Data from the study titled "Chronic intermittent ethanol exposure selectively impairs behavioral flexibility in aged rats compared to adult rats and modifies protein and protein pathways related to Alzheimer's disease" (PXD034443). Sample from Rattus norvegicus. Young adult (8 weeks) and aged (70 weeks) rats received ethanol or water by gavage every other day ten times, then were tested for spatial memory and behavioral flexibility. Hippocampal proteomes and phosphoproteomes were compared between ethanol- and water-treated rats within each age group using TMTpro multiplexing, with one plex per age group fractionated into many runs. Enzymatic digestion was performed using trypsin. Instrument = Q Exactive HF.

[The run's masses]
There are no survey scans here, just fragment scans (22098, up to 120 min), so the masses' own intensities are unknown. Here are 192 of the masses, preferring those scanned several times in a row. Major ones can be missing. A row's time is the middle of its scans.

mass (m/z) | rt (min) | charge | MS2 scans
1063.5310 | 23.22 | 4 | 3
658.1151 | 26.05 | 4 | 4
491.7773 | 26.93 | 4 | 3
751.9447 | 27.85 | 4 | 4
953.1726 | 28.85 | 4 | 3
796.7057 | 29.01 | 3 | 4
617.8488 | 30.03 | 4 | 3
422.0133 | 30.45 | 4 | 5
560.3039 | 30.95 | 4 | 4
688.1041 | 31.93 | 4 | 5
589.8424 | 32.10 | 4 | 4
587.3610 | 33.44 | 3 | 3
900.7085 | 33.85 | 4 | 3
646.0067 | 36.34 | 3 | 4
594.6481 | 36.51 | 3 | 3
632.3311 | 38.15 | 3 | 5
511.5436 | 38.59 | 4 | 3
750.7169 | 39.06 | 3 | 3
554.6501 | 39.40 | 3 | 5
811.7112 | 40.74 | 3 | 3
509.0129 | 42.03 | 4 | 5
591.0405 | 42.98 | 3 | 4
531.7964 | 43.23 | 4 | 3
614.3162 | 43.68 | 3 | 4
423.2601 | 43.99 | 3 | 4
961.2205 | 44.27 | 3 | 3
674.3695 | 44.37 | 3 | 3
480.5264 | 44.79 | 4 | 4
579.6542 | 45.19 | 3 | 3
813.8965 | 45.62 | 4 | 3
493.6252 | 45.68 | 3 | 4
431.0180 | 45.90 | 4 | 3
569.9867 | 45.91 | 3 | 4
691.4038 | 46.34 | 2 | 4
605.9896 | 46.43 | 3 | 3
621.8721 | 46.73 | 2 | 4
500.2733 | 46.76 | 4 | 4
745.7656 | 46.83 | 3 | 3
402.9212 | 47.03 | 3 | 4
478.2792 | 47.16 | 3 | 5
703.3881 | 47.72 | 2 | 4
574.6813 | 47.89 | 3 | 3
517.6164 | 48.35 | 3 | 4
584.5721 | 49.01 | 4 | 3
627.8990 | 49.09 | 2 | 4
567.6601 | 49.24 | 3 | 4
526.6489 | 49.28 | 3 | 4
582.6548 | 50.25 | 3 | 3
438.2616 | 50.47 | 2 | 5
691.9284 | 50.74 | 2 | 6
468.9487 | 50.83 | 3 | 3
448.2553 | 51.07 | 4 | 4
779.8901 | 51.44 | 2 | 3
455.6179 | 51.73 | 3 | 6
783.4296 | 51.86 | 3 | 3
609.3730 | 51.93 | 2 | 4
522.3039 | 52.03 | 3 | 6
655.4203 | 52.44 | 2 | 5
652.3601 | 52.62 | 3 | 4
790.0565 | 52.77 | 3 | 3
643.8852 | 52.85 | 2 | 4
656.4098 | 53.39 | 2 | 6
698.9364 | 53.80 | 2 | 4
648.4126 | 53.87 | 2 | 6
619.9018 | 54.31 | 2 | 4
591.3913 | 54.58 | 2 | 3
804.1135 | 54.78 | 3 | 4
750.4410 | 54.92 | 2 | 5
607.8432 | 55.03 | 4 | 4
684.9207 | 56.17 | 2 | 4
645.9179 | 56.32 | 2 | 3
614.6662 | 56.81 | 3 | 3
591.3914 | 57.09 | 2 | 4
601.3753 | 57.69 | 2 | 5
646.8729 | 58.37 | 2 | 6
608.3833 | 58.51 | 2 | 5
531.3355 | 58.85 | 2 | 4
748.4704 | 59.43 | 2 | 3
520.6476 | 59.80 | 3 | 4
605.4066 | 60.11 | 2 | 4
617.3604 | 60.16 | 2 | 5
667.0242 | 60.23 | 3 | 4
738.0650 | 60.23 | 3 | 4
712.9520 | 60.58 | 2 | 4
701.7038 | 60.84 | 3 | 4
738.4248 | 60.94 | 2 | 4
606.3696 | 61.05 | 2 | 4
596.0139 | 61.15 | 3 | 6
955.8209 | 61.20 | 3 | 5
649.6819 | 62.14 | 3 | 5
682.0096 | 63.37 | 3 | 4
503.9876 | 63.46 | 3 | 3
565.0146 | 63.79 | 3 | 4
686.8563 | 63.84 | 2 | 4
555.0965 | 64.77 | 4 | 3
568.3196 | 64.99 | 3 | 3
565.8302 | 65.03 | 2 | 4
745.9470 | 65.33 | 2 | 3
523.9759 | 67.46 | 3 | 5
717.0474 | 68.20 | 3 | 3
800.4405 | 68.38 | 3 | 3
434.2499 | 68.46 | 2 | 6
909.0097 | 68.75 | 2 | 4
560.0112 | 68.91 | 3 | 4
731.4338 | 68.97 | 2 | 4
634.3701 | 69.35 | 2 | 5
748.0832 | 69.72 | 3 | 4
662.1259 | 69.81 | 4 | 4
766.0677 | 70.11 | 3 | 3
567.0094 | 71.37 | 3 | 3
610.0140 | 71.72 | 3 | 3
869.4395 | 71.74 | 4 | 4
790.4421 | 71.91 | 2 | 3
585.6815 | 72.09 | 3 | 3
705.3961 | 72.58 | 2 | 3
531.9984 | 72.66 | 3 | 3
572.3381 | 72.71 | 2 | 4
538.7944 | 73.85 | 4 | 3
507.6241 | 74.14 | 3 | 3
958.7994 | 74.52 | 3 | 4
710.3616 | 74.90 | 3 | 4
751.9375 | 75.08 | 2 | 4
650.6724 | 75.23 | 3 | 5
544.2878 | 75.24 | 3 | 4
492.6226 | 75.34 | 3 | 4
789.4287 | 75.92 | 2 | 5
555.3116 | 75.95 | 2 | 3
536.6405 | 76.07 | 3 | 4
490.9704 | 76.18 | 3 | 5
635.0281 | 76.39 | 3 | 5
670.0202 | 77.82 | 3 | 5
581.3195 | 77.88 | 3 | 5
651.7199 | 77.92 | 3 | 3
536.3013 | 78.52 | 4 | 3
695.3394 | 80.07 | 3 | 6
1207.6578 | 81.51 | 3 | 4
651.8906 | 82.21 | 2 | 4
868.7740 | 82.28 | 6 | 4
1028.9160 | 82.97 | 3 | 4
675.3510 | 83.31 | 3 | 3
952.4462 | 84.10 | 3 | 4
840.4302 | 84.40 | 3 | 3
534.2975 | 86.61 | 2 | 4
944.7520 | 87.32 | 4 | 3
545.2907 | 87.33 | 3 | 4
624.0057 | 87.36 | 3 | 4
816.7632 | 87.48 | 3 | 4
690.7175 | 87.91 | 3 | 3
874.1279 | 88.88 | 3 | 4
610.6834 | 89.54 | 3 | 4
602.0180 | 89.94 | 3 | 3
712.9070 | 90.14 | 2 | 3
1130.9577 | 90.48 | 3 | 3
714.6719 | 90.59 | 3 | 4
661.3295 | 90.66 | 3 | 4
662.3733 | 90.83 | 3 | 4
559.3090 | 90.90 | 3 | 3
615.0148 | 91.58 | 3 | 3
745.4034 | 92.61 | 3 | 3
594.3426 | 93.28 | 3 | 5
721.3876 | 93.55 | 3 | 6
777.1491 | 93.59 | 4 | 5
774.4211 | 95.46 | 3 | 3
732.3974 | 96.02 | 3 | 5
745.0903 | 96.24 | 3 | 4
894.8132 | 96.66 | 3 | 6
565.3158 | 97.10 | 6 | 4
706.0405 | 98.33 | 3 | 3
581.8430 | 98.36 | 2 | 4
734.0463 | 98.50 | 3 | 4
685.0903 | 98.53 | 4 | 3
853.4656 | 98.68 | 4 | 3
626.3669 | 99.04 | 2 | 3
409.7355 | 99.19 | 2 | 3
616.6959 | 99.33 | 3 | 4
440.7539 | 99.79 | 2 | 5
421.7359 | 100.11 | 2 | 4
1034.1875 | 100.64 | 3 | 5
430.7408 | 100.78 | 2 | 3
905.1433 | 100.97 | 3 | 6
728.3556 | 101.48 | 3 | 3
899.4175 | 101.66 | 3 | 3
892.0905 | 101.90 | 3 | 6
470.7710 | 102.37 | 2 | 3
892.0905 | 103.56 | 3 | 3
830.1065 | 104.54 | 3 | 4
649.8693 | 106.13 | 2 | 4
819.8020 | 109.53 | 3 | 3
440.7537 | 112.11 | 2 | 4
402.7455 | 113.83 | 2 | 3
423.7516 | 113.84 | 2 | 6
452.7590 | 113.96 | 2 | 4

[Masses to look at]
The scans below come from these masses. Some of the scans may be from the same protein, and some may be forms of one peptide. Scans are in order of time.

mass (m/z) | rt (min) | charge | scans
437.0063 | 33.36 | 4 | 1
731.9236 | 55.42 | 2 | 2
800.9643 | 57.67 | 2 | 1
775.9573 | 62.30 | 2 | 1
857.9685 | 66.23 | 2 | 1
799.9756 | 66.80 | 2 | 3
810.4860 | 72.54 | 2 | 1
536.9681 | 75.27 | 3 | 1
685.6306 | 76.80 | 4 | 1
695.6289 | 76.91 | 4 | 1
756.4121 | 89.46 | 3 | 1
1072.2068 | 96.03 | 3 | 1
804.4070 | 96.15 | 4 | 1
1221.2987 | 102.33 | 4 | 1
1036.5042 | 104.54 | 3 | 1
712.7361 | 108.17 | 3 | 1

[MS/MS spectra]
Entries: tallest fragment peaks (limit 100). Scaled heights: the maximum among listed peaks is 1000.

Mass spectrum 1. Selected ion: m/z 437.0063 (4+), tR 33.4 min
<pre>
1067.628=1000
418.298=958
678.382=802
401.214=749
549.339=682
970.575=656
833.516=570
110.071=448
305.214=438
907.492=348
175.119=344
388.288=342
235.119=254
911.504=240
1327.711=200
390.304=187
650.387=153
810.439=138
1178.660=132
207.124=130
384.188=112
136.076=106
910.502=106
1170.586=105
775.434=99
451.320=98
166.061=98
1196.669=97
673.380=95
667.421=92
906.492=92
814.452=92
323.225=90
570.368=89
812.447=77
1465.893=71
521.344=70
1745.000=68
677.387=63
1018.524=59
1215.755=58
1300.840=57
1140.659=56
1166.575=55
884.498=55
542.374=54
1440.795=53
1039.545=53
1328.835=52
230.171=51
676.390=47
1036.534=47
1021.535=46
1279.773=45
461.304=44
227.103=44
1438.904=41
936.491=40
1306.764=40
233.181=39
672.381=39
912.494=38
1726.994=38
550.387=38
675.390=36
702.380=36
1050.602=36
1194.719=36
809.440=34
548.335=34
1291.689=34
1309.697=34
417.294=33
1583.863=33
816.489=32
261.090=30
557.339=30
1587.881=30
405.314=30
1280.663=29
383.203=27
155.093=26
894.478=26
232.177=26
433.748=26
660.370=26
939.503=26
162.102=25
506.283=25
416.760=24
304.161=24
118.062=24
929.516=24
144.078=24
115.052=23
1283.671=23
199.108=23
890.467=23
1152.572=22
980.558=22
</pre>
Peak assignments:
y(1) +R 175.119
y(2) +E 304.161
y(3) +P 401.214
y(4) +K(+304.21) 833.516
y(5) +H 970.575
y(6) +P 1067.628
y(7) +E 1196.669
y(8) +M 1327.711
b(1) +(+304.21)-L 418.298
b(2) +M 549.339
b(3) +E 678.382
b(4) +P 775.434
b(5) +H 912.494
y(3)-H2O 383.203
y(3)-NH3 384.188
y(4)-NH3 816.489
y(6)-NH3 1050.602
y(7)-H2O 1178.660
y(8)-H2O 1309.697
b(3)-H2O 660.370
b(5)-H2O 894.478
a(1) 390.304
a(2) 521.344
a(3) 650.387
a(5) 884.498
parent 1745.000
internal EP-CO 199.108
internal PH-CO 207.124
internal EP 227.103
internal PH 235.119
internal ME 261.090
internal HK(+304.21)-CO 542.374
internal HK(+304.21) 570.368
internal PHK(+304.21) 667.421
immonium H 110.071
whole tag 305.214
Rank 1: (+304.21)-LMEPHK(+304.21)PER (0.99)

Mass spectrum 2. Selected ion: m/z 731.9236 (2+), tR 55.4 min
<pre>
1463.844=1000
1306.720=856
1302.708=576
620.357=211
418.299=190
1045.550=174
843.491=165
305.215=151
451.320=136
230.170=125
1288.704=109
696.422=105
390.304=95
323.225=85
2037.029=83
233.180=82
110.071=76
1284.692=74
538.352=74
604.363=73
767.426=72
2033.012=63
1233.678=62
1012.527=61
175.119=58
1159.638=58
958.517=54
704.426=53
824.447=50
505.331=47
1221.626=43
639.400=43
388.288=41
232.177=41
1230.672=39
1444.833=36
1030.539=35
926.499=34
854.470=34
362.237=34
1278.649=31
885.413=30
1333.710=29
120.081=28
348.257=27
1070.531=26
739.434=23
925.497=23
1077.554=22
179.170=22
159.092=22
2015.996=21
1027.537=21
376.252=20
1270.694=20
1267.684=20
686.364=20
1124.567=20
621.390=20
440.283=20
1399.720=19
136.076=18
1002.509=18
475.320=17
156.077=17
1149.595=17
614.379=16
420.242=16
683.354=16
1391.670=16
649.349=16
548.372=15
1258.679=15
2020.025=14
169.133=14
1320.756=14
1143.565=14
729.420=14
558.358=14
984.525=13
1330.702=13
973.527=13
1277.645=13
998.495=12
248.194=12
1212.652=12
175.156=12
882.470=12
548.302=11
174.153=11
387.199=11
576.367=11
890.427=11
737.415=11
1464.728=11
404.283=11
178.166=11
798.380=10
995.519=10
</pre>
Peak assignments:
y(1) +K(+304.21) 451.320
y(2) +S 538.352
y(3) +T 639.400
y(4) +G 696.422
y(5) +F 843.491
y(6) +D 958.517
y(7) +S 1045.550
b(1) +(+304.21)-I 418.299
b(2) +S 505.331
b(3) +D 620.357
b(4) +F 767.426
b(5) +G 824.447
b(6) +T 925.497
b(7) +S 1012.527
y(3)-H2O 621.390
y(7)-H2O 1027.537
a(1) 390.304
a(4) 739.434
immonium F 120.081
whole tag 305.215
Rank 1: (+304.21)-ISDFGTSK(+304.21) (0.99)

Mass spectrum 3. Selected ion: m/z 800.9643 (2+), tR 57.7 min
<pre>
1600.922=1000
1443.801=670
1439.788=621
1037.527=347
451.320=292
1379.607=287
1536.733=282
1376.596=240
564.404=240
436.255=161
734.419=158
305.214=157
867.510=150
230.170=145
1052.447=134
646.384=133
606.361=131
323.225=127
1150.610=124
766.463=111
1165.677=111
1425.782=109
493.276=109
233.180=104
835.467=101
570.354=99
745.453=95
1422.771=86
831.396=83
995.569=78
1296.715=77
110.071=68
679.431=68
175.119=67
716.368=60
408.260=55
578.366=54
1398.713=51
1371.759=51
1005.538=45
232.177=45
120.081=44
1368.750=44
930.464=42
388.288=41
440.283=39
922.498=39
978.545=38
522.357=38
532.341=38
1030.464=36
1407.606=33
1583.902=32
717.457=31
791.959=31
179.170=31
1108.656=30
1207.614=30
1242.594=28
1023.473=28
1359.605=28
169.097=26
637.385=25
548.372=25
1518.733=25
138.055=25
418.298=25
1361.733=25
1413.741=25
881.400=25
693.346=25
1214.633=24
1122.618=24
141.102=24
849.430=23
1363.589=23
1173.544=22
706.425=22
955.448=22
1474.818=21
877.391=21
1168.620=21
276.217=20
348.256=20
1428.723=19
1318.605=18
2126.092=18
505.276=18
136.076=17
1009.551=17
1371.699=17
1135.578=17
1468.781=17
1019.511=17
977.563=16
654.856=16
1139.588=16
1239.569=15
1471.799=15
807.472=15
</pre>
Peak assignments:
y(1) +K(+304.21) 451.320
y(2) +I 564.404
y(3) +D 679.431
y(4) +S 766.463
y(5) +T 867.510
y(6) +Q 995.569
y(7) +L 1108.656
y(8) +G 1165.677
b(1) +(+304.21)-M 436.255
b(2) +G 493.276
b(3) +L 606.361
b(4) +Q 734.419
b(5) +T 835.467
b(6) +S 922.498
b(7) +D 1037.527
b(8) +I 1150.610
y(6)-H2O 977.563
y(6)-NH3 978.545
b(7)-H2O 1019.511
a(1) 408.260
a(3) 578.366
a(4) 706.425
a(5) 807.472
a(8) 1122.618
parent-H2O²⁺ 791.959
parent 1600.922
whole tag 305.214
Rank 1: (+304.21)-MGLQTSDIK(+304.21) (0.99)

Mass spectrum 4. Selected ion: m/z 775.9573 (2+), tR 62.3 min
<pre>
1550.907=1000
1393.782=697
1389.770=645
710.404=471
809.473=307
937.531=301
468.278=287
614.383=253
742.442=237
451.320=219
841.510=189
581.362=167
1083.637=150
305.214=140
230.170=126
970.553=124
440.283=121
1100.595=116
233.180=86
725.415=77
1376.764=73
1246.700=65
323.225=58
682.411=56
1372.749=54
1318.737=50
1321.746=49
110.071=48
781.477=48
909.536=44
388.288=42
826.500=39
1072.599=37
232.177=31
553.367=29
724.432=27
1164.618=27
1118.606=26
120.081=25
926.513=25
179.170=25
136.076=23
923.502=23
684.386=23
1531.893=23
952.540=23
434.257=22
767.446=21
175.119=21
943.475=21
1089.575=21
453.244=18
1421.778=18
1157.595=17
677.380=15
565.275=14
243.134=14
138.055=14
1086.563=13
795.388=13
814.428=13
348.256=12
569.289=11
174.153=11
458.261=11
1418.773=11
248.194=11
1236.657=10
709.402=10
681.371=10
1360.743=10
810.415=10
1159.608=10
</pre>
Peak assignments:
y(1) +K(+304.21) 451.320
y(2) +Y 614.383
y(3) +Q 742.442
y(4) +V 841.510
y(5) +E 970.553
y(6) +L 1083.637
b(1) +(+304.21)-Y 468.278
b(2) +L 581.362
b(3) +E 710.404
b(4) +V 809.473
b(5) +Q 937.531
b(6) +Y 1100.595
y(3)-H2O 724.432
y(3)-NH3 725.415
y(5)-H2O 952.540
a(1) 440.283
a(2) 553.367
a(3) 682.411
a(4) 781.477
a(5) 909.536
a(6) 1072.599
parent-NH3²⁺ 767.446
parent 1550.907
internal LE 243.134
immonium Y 136.076
whole tag 305.214
Rank 1: (+304.21)-YLEVQYK(+304.21) (0.99)

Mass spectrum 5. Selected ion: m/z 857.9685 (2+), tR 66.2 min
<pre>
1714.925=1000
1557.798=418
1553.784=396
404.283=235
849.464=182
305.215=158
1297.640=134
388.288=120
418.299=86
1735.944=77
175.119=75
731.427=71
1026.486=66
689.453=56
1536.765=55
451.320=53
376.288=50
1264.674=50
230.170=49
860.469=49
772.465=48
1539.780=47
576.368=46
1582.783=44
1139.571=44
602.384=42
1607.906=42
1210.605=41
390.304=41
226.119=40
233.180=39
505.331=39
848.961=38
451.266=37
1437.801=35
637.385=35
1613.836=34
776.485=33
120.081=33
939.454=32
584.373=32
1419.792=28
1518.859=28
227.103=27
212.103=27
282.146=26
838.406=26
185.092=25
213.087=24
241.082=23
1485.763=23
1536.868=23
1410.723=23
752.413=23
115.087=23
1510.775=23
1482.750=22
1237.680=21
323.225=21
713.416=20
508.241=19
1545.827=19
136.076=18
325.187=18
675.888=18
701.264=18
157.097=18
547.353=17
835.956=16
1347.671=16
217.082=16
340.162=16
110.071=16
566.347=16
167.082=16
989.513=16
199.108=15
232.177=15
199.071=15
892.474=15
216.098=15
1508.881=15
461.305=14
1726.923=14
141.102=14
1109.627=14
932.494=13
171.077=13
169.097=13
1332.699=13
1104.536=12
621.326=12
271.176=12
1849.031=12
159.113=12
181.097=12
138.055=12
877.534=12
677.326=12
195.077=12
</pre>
Peak assignments:
y(1) +R 175.119
y(3) +YL 451.266
y(7) 838.406
y(8) +T 939.454
y(9) +S 1026.486
y(10) +L 1139.571
y(11) +A 1210.605
y(12) +S 1297.640
b(1) +(+304.21)-L 418.299
b(2) +S 505.331
b(3) +A 576.368
b(4) +L 689.453
b(5) +S 776.485
b(6) +T 877.534
b(10) 1264.674
y(2)-NH3 271.176
y(5)-NH3 677.326
a(1) 390.304
parent-H2O²⁺ 848.961
parent-NH3²⁺ 849.464
parent 1714.925
immonium Y 136.076
whole tag 305.215
Rank 1: (+304.21)-LSALSTGSNEYLR (0.99)

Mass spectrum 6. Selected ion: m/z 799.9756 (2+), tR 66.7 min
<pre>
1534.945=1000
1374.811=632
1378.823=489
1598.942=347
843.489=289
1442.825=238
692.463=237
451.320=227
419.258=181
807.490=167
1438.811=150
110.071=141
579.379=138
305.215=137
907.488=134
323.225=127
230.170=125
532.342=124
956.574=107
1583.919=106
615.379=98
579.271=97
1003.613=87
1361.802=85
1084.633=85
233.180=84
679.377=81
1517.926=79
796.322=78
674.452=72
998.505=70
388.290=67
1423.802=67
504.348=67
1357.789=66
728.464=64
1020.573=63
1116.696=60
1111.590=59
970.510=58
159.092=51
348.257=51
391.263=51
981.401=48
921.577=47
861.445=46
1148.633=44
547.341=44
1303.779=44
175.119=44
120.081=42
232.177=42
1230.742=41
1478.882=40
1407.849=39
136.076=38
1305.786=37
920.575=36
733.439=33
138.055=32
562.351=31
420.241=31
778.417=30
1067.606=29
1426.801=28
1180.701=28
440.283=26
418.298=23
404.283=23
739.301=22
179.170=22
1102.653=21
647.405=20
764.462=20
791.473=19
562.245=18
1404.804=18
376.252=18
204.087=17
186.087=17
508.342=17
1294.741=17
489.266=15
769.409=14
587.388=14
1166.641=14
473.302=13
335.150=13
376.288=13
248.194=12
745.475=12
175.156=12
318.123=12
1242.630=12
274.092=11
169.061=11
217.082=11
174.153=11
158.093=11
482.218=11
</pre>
Peak assignments:
y(1) +K(+304.21) 451.320
y(2) +Q 579.379
y(3) +I 692.463
y(4) +D 807.490
y(5) +I 920.575
y(6) +M(+15.99) 1067.606
y(7) +L 1180.701
b(1) +(+304.21)-N 419.258
b(2) +L 532.342
b(3) +M(+15.99) 679.377
b(5) +ID 907.488
b(6) +I 1020.573
b(7) +Q 1148.633
y(2)-NH3 562.351
y(3)-H2O 674.452
y(6)-CH4SO 1003.613
y(7)-CH4SO 1116.696
b(3)-CH4SO 615.379
b(4)-CH4SO 728.464
b(5)-CH4SO 843.489
b(6)-CH4SO 956.574
b(7)-CH4SO 1084.633
a(1) 391.263
a(2) 504.348
parent 1598.942
whole tag 305.215
Rank 1: (+304.21)-NLM(+15.99)IDIQK(+304.21) (0.99)

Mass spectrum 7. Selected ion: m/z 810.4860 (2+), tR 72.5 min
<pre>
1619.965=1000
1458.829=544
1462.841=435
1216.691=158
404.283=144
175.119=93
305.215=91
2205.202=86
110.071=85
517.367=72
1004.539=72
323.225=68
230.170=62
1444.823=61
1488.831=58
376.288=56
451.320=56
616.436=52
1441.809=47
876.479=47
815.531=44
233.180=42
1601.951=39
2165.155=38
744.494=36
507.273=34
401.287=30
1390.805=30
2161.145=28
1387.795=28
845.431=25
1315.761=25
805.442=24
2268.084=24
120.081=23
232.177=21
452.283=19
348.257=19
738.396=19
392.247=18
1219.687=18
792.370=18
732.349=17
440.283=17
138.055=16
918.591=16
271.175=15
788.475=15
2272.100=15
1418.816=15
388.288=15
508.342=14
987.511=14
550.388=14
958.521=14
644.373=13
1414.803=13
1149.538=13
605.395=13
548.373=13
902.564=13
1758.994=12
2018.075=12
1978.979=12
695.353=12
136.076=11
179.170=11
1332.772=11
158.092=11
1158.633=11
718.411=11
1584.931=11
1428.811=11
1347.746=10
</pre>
Peak assignments:
y(1) +R 175.119
y(3) +LL 401.287
y(6) +TSE 718.411
y(7) +S 805.442
y(8) +A 876.479
y(9) +Q 1004.539
y(11) +IV 1216.691
b(1) +(+304.21)-V 404.283
b(2) +I 517.367
b(3) +V 616.436
b(4) +Q 744.494
b(5) +A 815.531
b(6) +S 902.564
b(9) +TSE 1219.687
b(10) +L 1332.772
y(1)-NH3 158.092
y(2)-NH3 271.175
y(9)-NH3 987.511
a(1) 376.288
parent 1619.965
whole tag 305.215
Rank 1: (+304.21)-VIVQASTSELLR (0.99)

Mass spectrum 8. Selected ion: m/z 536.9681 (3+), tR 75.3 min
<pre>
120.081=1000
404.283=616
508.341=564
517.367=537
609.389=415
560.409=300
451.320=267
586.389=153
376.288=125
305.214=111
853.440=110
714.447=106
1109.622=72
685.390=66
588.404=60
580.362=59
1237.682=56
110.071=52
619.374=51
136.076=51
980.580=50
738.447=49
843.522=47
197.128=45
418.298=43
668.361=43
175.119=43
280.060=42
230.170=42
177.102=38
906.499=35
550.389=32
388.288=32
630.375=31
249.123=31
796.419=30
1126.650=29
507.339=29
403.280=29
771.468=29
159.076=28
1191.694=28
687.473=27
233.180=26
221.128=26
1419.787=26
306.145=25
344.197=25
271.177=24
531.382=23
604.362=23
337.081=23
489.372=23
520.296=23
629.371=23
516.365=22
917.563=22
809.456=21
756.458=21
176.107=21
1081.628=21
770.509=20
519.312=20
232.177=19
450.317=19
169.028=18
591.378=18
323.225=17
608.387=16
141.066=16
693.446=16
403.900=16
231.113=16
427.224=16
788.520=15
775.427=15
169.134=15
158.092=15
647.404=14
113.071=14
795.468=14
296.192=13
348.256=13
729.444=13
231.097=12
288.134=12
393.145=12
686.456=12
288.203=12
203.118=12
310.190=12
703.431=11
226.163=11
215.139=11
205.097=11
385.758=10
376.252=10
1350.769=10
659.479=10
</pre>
Peak assignments:
y(1) +K(+304.21) 451.320
y(1)²⁺ 226.163
y(2) +G 508.341
y(3) +T 609.389
y(4) +F 756.458
b(1) +(+304.21)-V 404.283
b(2) +I 517.367
b(3) +C(+47.98) 668.361
b(4) +Q 796.419
b(5) +G 853.440
y(3)-H2O 591.378
y(3)-H2O²⁺ 296.192
y(4)-H2O 738.447
y(5)-H2O 795.468
a(1) 376.288
a(2) 489.372
internal TG-H2O 141.066
internal TG 159.076
internal GF-CO 177.102
internal GF 205.097
internal FT-CO 221.128
internal FT-H2O 231.113
internal FT 249.123
internal C(+47.98)Q 280.060
internal GFT-H2O 288.134
internal GFT 306.145
internal C(+47.98)QG 337.081
internal IC(+47.98)Q 393.145
immonium F 120.081
whole tag 305.214
Rank 1: (+304.21)-VIC(+47.98)QGFTGK(+304.21) (0.90)

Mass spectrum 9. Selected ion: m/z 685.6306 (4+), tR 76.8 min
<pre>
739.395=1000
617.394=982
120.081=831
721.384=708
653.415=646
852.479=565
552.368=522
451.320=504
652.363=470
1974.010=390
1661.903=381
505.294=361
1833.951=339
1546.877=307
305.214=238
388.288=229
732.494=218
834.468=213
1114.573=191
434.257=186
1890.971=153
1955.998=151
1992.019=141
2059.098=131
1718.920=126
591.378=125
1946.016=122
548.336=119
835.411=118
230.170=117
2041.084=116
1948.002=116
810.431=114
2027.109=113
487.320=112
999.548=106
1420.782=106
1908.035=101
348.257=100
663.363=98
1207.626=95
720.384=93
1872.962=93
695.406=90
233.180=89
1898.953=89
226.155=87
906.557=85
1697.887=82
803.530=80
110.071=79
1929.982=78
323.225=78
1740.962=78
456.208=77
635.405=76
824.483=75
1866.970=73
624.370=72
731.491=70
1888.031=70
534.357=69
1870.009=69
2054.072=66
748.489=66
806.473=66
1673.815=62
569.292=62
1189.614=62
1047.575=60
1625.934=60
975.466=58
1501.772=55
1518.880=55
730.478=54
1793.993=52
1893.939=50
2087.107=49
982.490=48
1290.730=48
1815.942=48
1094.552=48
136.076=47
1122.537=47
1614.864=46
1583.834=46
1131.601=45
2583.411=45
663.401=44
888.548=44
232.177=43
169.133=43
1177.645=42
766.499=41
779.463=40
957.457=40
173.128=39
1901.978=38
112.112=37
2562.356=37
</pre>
Peak assignments:
y(1) +K(+304.21) 451.320
y(2) +T 552.368
y(3) +T 653.415
y(4) +I 766.499
y(6) +GT(-18.01) 906.557
y(10) 1625.934
y(11) +D 1740.962
y(12) +F 1888.031
b(1) +(+304.21)-E 434.257
b(2) +A 505.294
b(3) +F 652.363
b(4) +S 739.395
b(5) +L 852.479
b(6) +F 999.548
b(7) +D 1114.573
b(8) +K(+304.21) 1546.877
b(9) +D 1661.903
b(10) +G 1718.920
b(11) +D 1833.951
b(12) +G 1890.971
b(13) +T(-18.01) 1974.010
b(14) +I 2087.107
y(2)-H2O 534.357
y(3)-H2O 635.405
y(4)-H2O 748.489
y(6)-H2O 888.548
y(12)-H2O 1870.009
b(4)-H2O 721.384
b(5)-H2O 834.468
b(11)-H2O 1815.942
b(12)-H2O 1872.962
b(13)-H2O 1955.998
a(3) 624.370
a(5) 824.483
a(8) 1518.880
a(13) 1946.016
a(14) 2059.098
internal DK(+304.21) 548.336
internal DK(+304.21)D 663.363
internal FDK(+304.21) 695.406
internal DK(+304.21)DG 720.384
internal FDK(+304.21)D 810.431
immonium F 120.081
whole tag 305.214
Rank 1: (+304.21)-EAFSLFDK(+304.21)DGDGT(-18.01)ITTK(+304.21) (0.80)

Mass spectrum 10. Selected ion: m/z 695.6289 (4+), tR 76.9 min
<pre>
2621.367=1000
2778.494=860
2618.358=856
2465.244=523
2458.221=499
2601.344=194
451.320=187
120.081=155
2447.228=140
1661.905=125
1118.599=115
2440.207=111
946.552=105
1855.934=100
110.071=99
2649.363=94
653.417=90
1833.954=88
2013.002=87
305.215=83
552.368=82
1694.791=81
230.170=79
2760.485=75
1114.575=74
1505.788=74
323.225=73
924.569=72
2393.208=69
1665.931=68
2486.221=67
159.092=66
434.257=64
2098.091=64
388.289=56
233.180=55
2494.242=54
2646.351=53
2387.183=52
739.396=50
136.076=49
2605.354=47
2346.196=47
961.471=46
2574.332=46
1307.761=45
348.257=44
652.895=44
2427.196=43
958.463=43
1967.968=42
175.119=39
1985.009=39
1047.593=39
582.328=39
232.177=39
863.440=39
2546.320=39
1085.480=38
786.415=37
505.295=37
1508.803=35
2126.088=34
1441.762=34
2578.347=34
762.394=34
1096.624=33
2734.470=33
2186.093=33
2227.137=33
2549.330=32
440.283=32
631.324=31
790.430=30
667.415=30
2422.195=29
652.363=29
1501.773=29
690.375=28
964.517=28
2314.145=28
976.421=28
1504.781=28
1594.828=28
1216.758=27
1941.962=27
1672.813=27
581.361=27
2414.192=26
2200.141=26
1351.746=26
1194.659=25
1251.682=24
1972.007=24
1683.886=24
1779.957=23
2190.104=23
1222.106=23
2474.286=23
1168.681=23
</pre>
Peak assignments:
y(1) +K(+304.21) 451.320
y(2) +T 552.368
y(3) +T 653.417
y(6) +GTI 924.569
y(8) +GD(+21.98) 1118.599
y(10) +K(+304.21)D 1665.931
y(12)²⁺ +FD 964.517
b(1) +(+304.21)-E 434.257
b(2) +A 505.295
b(3) +F 652.363
b(4) +S 739.396
b(7) +LFD 1114.575
b(9) +K(+304.21)D 1661.905
b(11) +GD(+21.98) 1855.934
immonium F 120.081
whole tag 305.215
Rank 1: (+304.21)-EAFSLFDK(+304.21)DGDGTITTK(+304.21) with a sodium ion in place of a proton (+21.982 Da) (unlocalised) (0.40)

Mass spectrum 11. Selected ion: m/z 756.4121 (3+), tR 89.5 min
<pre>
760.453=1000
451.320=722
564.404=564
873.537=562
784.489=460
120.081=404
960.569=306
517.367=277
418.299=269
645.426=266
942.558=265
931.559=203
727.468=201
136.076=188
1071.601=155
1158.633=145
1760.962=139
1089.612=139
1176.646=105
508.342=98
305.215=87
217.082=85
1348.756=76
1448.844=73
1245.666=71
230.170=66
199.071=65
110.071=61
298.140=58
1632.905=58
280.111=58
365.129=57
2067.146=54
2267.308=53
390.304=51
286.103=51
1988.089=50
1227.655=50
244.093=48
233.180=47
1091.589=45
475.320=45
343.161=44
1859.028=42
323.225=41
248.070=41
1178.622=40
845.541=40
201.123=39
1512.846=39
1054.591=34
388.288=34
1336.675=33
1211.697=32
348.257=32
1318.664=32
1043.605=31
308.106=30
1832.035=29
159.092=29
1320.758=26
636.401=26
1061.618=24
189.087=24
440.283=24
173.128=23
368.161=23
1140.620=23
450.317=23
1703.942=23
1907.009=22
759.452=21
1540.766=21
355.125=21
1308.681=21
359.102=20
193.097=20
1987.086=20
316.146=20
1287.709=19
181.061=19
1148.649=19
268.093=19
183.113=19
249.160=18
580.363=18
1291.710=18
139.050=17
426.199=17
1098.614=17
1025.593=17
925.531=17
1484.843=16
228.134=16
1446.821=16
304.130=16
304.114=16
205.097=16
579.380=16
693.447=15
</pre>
Peak assignments:
y(1) +K(+304.21) 451.320
y(2) +L 564.404
y(3) +Y 727.468
y(4) +G 784.489
y(5) +F 931.559
y(6) +C(+57.02) 1091.589
y(7) +S 1178.622
b(1) +(+304.21)-I 418.299
b(2) +V 517.367
b(3) +Q 645.426
b(4) +D 760.453
b(5) +L 873.537
b(6) +S 960.569
b(7) +E 1089.612
b(8) +S 1176.646
b(9) +C(+57.02) 1336.675
b(11) +FG 1540.766
b(6)-H2O 942.558
b(7)-H2O 1071.601
b(8)-H2O 1158.633
b(9)-H2O 1318.664
a(1) 390.304
a(5) 845.541
a(7) 1061.618
a(8) 1148.649
a(9) 1308.681
internal LS-CO 173.128
internal LS-H2O 183.113
internal SE-CO 189.087
internal SE-H2O 199.071
internal LS 201.123
internal FG 205.097
internal SE 217.082
internal VQ 228.134
internal QD 244.093
internal SC(+57.02) 248.070
internal C(+57.02)F-CO 280.111
internal SES-H2O 286.103
internal SES 304.114
internal C(+57.02)F 308.106
internal VQD 343.161
internal C(+57.02)FG 365.129
internal FGY 368.161
immonium F 120.081
immonium Y 136.076
whole tag 305.215
Rank 1: (+304.21)-IVQDLSESC(+57.02)FGYLK(+304.21) (0.99)

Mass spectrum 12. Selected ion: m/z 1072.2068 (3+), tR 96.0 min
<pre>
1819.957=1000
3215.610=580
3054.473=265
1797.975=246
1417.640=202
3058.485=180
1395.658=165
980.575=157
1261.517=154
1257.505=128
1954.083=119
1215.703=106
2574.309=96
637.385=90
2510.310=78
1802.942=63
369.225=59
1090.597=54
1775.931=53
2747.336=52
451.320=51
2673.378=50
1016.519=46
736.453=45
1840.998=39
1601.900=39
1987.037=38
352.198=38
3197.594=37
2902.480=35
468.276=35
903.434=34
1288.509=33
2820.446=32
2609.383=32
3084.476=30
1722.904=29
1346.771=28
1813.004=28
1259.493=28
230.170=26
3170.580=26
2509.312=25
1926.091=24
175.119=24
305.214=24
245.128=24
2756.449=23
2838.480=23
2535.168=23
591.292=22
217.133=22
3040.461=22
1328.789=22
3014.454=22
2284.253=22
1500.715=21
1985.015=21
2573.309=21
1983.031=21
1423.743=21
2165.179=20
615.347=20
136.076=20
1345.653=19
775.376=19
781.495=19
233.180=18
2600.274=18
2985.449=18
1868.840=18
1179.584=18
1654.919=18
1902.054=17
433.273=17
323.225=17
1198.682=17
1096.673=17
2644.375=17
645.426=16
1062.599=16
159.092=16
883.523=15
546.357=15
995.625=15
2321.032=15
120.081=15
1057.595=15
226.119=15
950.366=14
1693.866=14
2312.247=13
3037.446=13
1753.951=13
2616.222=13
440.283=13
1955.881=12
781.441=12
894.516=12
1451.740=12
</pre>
Peak assignments:
y(1) +R 175.119
y(3) +PP 369.225
y(7) 781.495
y(9) +TI 995.625
y(10) +T 1096.673
y(12) +SY 1346.771
y(16) 1797.975
y(22) 2600.274
b(1) +(+304.21)-Y 468.276
b(2) +F 615.347
b(3) +C(+57.02) 775.376
b(4) +Q 903.434
b(5) +L 1016.519
b(6) +Y 1179.584
b(8) +TD(+21.98) 1417.640
b(12) 1868.840
b(13) +S 1955.881
b(16) +YTT 2321.032
b(18) +IT 2535.168
b(20) +VL 2747.336
y(3)-NH3 352.198
b(19)-H2O 2616.222
a(1) 440.283
immonium F 120.081
immonium Y 136.076
whole tag 305.214
Rank 1: (+304.21)-YFC(+57.02)QLYTDPPQESYTTITVLVPPR + a sodium ion in place of a proton (+21.982 Da) (site open) (0.90)

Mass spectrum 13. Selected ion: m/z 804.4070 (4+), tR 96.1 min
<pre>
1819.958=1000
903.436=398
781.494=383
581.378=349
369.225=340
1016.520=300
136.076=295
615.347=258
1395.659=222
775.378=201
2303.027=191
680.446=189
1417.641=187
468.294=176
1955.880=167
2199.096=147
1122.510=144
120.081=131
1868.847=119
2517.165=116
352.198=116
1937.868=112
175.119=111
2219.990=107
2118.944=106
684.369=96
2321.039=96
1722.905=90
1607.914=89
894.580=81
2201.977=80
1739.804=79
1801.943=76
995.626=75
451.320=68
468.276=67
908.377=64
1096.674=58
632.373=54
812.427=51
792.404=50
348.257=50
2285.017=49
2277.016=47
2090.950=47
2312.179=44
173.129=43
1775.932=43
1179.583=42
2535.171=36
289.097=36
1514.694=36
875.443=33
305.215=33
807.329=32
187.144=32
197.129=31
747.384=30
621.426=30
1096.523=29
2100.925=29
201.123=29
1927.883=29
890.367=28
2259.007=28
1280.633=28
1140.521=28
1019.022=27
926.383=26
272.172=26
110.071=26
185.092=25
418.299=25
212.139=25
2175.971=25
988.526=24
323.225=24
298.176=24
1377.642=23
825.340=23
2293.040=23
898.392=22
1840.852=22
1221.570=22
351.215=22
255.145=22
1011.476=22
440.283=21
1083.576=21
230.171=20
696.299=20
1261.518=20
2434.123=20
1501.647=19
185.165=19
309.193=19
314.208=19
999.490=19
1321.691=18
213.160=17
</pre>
Same neutral mass as scan 12, at another charge and at about the same time. A modification may sit on another residue here, which would move the fragments between the two sites. Recurring here: scan 12's b(13), b(16), b(18), y(1), y(3), y(7), y(9) and y(10).
Peak assignments:
y(1) +R 175.119
y(2) +P 272.172
y(3) +P 369.225
y(4) +V 468.294
y(5) +L 581.378
y(6) +V 680.446
y(7) +T 781.494
y(8) +I 894.580
y(9) +T 995.626
y(10) +T 1096.674
y(15) 1722.905
y(16) +P 1819.958
y(19) +YTD 2199.096
y(20) +L 2312.179
b(1) +(+304.21)-Y 468.276
b(2) +F 615.347
b(3) +C(+57.02) 775.378
b(4) +Q 903.436
b(5) +L 1016.520
b(6) +Y 1179.583
b(7) +T 1280.633
b(8) +D 1395.659
b(12) 1868.847
b(13) +S 1955.880
b(14) +Y 2118.944
b(15) +T 2219.990
b(16) +T 2321.039
b(17) +I 2434.123
b(18) +T 2535.171
y(2)-NH3 255.145
y(3)-H2O 351.215
y(3)-NH3 352.198
y(16)-H2O 1801.943
b(5)-NH3 999.490
b(8)-H2O 1377.642
b(13)-H2O 1937.868
b(14)-H2O 2100.925
b(15)-H2O 2201.977
b(16)-H2O 2303.027
b(18)-H2O 2517.165
a(1) 440.283
a(3) 747.384
a(4) 875.443
a(5) 988.526
a(12) 1840.852
a(13) 1927.883
a(14) 2090.950
a(16) 2293.040
internal TV-CO 173.129
internal VL-CO 185.165
internal VP 197.129
internal TV 201.123
internal VL 213.160
internal C(+57.02)Q 289.097
internal ITV 314.208
immonium F 120.081
immonium Y 136.076
whole tag 305.215
Rank 1: (+304.21)-YFC(+57.02)QLYTDPPQESYTTITVLVPPR + a sodium ion in place of a proton (+21.982 Da) (site open) (0.90)

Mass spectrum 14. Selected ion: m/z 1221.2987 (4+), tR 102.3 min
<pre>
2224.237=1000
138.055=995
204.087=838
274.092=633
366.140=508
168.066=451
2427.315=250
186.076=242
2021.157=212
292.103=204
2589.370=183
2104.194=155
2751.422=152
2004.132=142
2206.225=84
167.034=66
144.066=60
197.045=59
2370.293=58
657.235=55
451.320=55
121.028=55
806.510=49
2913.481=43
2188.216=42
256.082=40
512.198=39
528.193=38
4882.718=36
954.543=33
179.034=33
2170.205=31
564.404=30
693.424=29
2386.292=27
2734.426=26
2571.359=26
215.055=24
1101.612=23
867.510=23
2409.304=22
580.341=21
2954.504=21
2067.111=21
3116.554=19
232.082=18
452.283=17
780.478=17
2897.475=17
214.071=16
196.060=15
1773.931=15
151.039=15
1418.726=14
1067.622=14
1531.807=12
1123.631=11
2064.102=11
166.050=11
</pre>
Peak assignments:
y(1) +K(+304.21) 451.320
y(2) +L 564.404
y(4) +SE 780.478
y(5) +S 867.510
y(6) +S 954.543
y(7) +F 1101.612
b(1) +(+304.21)-F 452.283
b(2) +Q 580.341
b(3) +L 693.424
b(4) +L 806.510
b(6) +NF 1067.622
HexNAc fragment oxonium 138.055
HexNAc fragment oxonium 144.066
HexNAc-2H2O oxonium 168.066
HexNAc-H2O oxonium 186.076
HexNAc oxonium 204.087
NeuAc-H2O oxonium 274.092
NeuAc oxonium 292.103
HexHexNAc oxonium 366.140
Hex2HexNAc oxonium 528.193
HexHexNAcNeuAc oxonium 657.235
Y0 2021.157
Y1 2224.237
Y2 2427.315
Y3 2589.370
Y4 2751.422
Y5 2913.481
Rank 1: (+304.21)-FQLLNFSSSELK(+304.21) carrying about 2861 Da of N-glycan of unsettled composition (0.90)

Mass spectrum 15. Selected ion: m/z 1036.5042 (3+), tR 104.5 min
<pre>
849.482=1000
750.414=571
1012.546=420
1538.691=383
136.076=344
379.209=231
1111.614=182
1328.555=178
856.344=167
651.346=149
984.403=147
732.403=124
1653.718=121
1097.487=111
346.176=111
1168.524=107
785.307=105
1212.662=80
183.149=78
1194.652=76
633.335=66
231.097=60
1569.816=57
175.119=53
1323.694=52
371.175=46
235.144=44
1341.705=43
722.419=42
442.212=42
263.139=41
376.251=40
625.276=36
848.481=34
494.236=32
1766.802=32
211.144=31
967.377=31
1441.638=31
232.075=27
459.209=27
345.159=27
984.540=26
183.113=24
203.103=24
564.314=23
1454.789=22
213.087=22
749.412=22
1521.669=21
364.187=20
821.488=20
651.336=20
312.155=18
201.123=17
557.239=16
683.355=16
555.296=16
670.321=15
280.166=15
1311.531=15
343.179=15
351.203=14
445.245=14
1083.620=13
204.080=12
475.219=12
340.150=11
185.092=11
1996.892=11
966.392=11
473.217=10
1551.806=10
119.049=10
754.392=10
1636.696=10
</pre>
Peak assignments:
y(1) +R 175.119
y(3) +GF 379.209
y(4) +D 494.236
y(5) +M 625.276
y(6) +C(+57.02) 785.307
y(7) +A 856.344
y(8) +Q 984.403
y(9) +L 1097.487
y(10) +A 1168.524
y(11) +C(+57.02) 1328.555
y(12) +I 1441.638
y(13) +P 1538.691
y(14) +D 1653.718
y(15) +I 1766.802
y(17) +TE 1996.892
b(1) +(+304.21)-A 376.251
b(3) +MG 564.314
b(4) +S 651.346
b(5) +V 750.414
b(6) +V 849.482
b(7) +Y 1012.546
b(8) +V 1111.614
b(9) +T 1212.662
b(10) +E 1341.705
b(11) +I 1454.789
b(12) +D 1569.816
y(8)-H2O 966.392
y(8)-NH3 967.377
y(11)-NH3 1311.531
y(13)-NH3 1521.669
y(14)-NH3 1636.696
b(4)-H2O 633.335
b(5)-H2O 732.403
b(9)-H2O 1194.652
b(10)-H2O 1323.694
b(12)-H2O 1551.806
a(5) 722.419
a(6) 821.488
a(8) 1083.620
internal VT-H2O 183.113
internal PI-CO 183.149
internal DP-CO 185.092
internal VT 201.123
internal TE-CO 203.103
internal C(+57.02)A-CO 204.080
internal PI 211.144
internal DP 213.087
internal TE 231.097
internal C(+57.02)A 232.075
internal VY-CO 235.144
internal VY 263.139
internal IC(+57.02)A 345.159
internal YVT-H2O 346.176
internal YVT 364.187
internal PIC(+57.02) 371.175
internal PIC(+57.02)A 442.212
internal TEID 459.209
internal C(+57.02)ALQ 473.217
internal PIC(+57.02)AL 555.296
internal PIC(+57.02)ALQ 683.355
immonium Y 136.076
Rank 1: (+304.21)-AMGSVVYVTEIDPIC(+57.02)ALQAC(+57.02)MDGFR (0.99)

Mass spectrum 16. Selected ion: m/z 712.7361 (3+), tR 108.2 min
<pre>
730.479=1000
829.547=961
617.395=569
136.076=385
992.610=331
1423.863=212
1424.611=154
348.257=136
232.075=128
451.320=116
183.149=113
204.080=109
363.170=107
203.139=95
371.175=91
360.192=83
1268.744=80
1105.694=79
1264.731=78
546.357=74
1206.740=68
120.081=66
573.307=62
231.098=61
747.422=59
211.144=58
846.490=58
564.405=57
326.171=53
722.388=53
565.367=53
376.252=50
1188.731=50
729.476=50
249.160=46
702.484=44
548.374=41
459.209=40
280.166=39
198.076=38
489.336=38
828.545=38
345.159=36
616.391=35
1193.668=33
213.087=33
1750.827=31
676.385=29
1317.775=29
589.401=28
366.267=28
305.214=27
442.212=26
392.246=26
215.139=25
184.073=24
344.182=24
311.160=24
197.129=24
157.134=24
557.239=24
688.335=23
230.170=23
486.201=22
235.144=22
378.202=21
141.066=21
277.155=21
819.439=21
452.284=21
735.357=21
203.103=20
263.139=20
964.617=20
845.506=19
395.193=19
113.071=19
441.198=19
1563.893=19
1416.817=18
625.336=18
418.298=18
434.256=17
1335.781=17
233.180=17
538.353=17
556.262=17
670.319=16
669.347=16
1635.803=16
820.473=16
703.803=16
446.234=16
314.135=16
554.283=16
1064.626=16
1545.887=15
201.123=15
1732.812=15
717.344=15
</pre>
Peak assignments:
y(2) +AL 203.139
y(3) +C(+57.02) 363.170
y(5) +PI 573.307
y(6) +D 688.335
b(1) +(+304.21)-A 376.252
b(2) +L 489.336
b(3) +G 546.357
b(4) +A 617.395
b(5) +I 730.479
b(6) +V 829.547
b(7) +Y 992.610
b(8) +I 1105.694
b(9) +T 1206.740
b(10) +E 1335.781
b(12) +ID 1563.893
y(3)-H2O 345.159
y(6)-H2O 670.319
b(9)-H2O 1188.731
b(10)-H2O 1317.775
b(12)-H2O 1545.887
a(1) 348.257
a(4) 589.401
a(5) 702.484
a(7) 964.617
internal PI-CO 183.149
internal IT-H2O 197.129
internal TE-CO 203.103
internal C(+57.02)A-CO 204.080
internal PI 211.144
internal DP 213.087
internal IT 215.139
internal TE 231.098
internal C(+57.02)A 232.075
internal VY-CO 235.144
internal YI-CO 249.160
internal VY 263.139
internal YI 277.155
internal IDP 326.171
internal ITE 344.182
internal YIT-H2O 360.192
internal PIC(+57.02) 371.175
internal YIT 378.202
internal PIC(+57.02)A 442.212
internal TEID 459.209
internal DPIC(+57.02) 486.201
immonium Y 136.076
whole tag 305.214
Rank 1: (+304.21)-ALGAIVYITEIDPIC(+57.02)AL (0.99)

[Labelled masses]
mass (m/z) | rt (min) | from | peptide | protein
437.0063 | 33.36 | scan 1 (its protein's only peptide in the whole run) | (+304.21)-LMEPHK(+304.21)PER | Ppm1f (rests on one peptide)
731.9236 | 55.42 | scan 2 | (+304.21)-ISDFGTSK(+304.21) | Map3k5
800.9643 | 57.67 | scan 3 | (+304.21)-MGLQTSDIK(+304.21) | Cog2
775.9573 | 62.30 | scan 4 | (+304.21)-YLEVQYK(+304.21) | Cadm1
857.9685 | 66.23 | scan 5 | (+304.21)-LSALSTGSNEYLR | Map3k5
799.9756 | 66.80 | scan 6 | (+304.21)-NLM(+15.99)IDIQK(+304.21) | Cadm1
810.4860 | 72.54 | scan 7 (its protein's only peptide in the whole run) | (+304.21)-VIVQASTSELLR | Cdk5r1 (rests on one peptide)
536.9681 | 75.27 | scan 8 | (+304.21)-VIC(+47.98)QGFTGK(+304.21) | Suclg1
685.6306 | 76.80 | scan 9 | (+304.21)-EAFSLFDK(+304.21)DGDGT(-18.01)ITTK(+304.21) (uncertain) | Calm1, if the peptide is right
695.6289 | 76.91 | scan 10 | (+304.21)-EAFSLFDK(+304.21)DGDGTITTK(+304.21) with a sodium ion in place of a proton (+21.982 Da) (unlocalised) (only a guess) | Calm1, if the peptide is right
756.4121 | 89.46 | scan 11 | (+304.21)-IVQDLSESC(+57.02)FGYLK(+304.21) | Cog2
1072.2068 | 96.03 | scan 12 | (+304.21)-YFC(+57.02)QLYTDPPQESYTTITVLVPPR and a sodium ion in place of a proton (+21.982 Da), position not fixed by the fragments | Cadm1
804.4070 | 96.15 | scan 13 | (+304.21)-YFC(+57.02)QLYTDPPQESYTTITVLVPPR + a sodium ion in place of a proton (+21.982 Da) (site open) | Cadm1
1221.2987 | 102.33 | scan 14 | (+304.21)-FQLLNFSSSELK(+304.21) with an N-glycan of about 2861 Da, composition not settled | Cadm1
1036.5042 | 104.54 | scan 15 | (+304.21)-AMGSVVYVTEIDPIC(+57.02)ALQAC(+57.02)MDGFR | a variant or close relative of Ahcyl1
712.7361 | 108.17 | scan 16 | (+304.21)-ALGAIVYITEIDPIC(+57.02)AL | Ahcyl1

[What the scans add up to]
- Scans 2 and 5: 2 peptides of mitogen-activated protein kinase kinase kinase (Map3k5, D3ZZH6). These scans cover residues 827-834 and 958-970 of its 1381 residues.
- Scans 3 and 11: 2 peptides of Conserved oligomeric Golgi complex subunit 2 (Cog2, A6KJ08). These scans cover residues 563-576 and 701-709 of its 730 residues.
- Scans 4, 6, 12, 13 and 14: 4 peptides of Cell adhesion molecule 1 (Cadm1, Q6AYP5). These scans cover residues 100-111, 125-156 and 239-245 of its 476 residues.
- Scans 15 and 16: 2 peptides of S-adenosylhomocysteine hydrolase-like protein 1 (Ahcyl1, B5DFN2) or of its close relatives.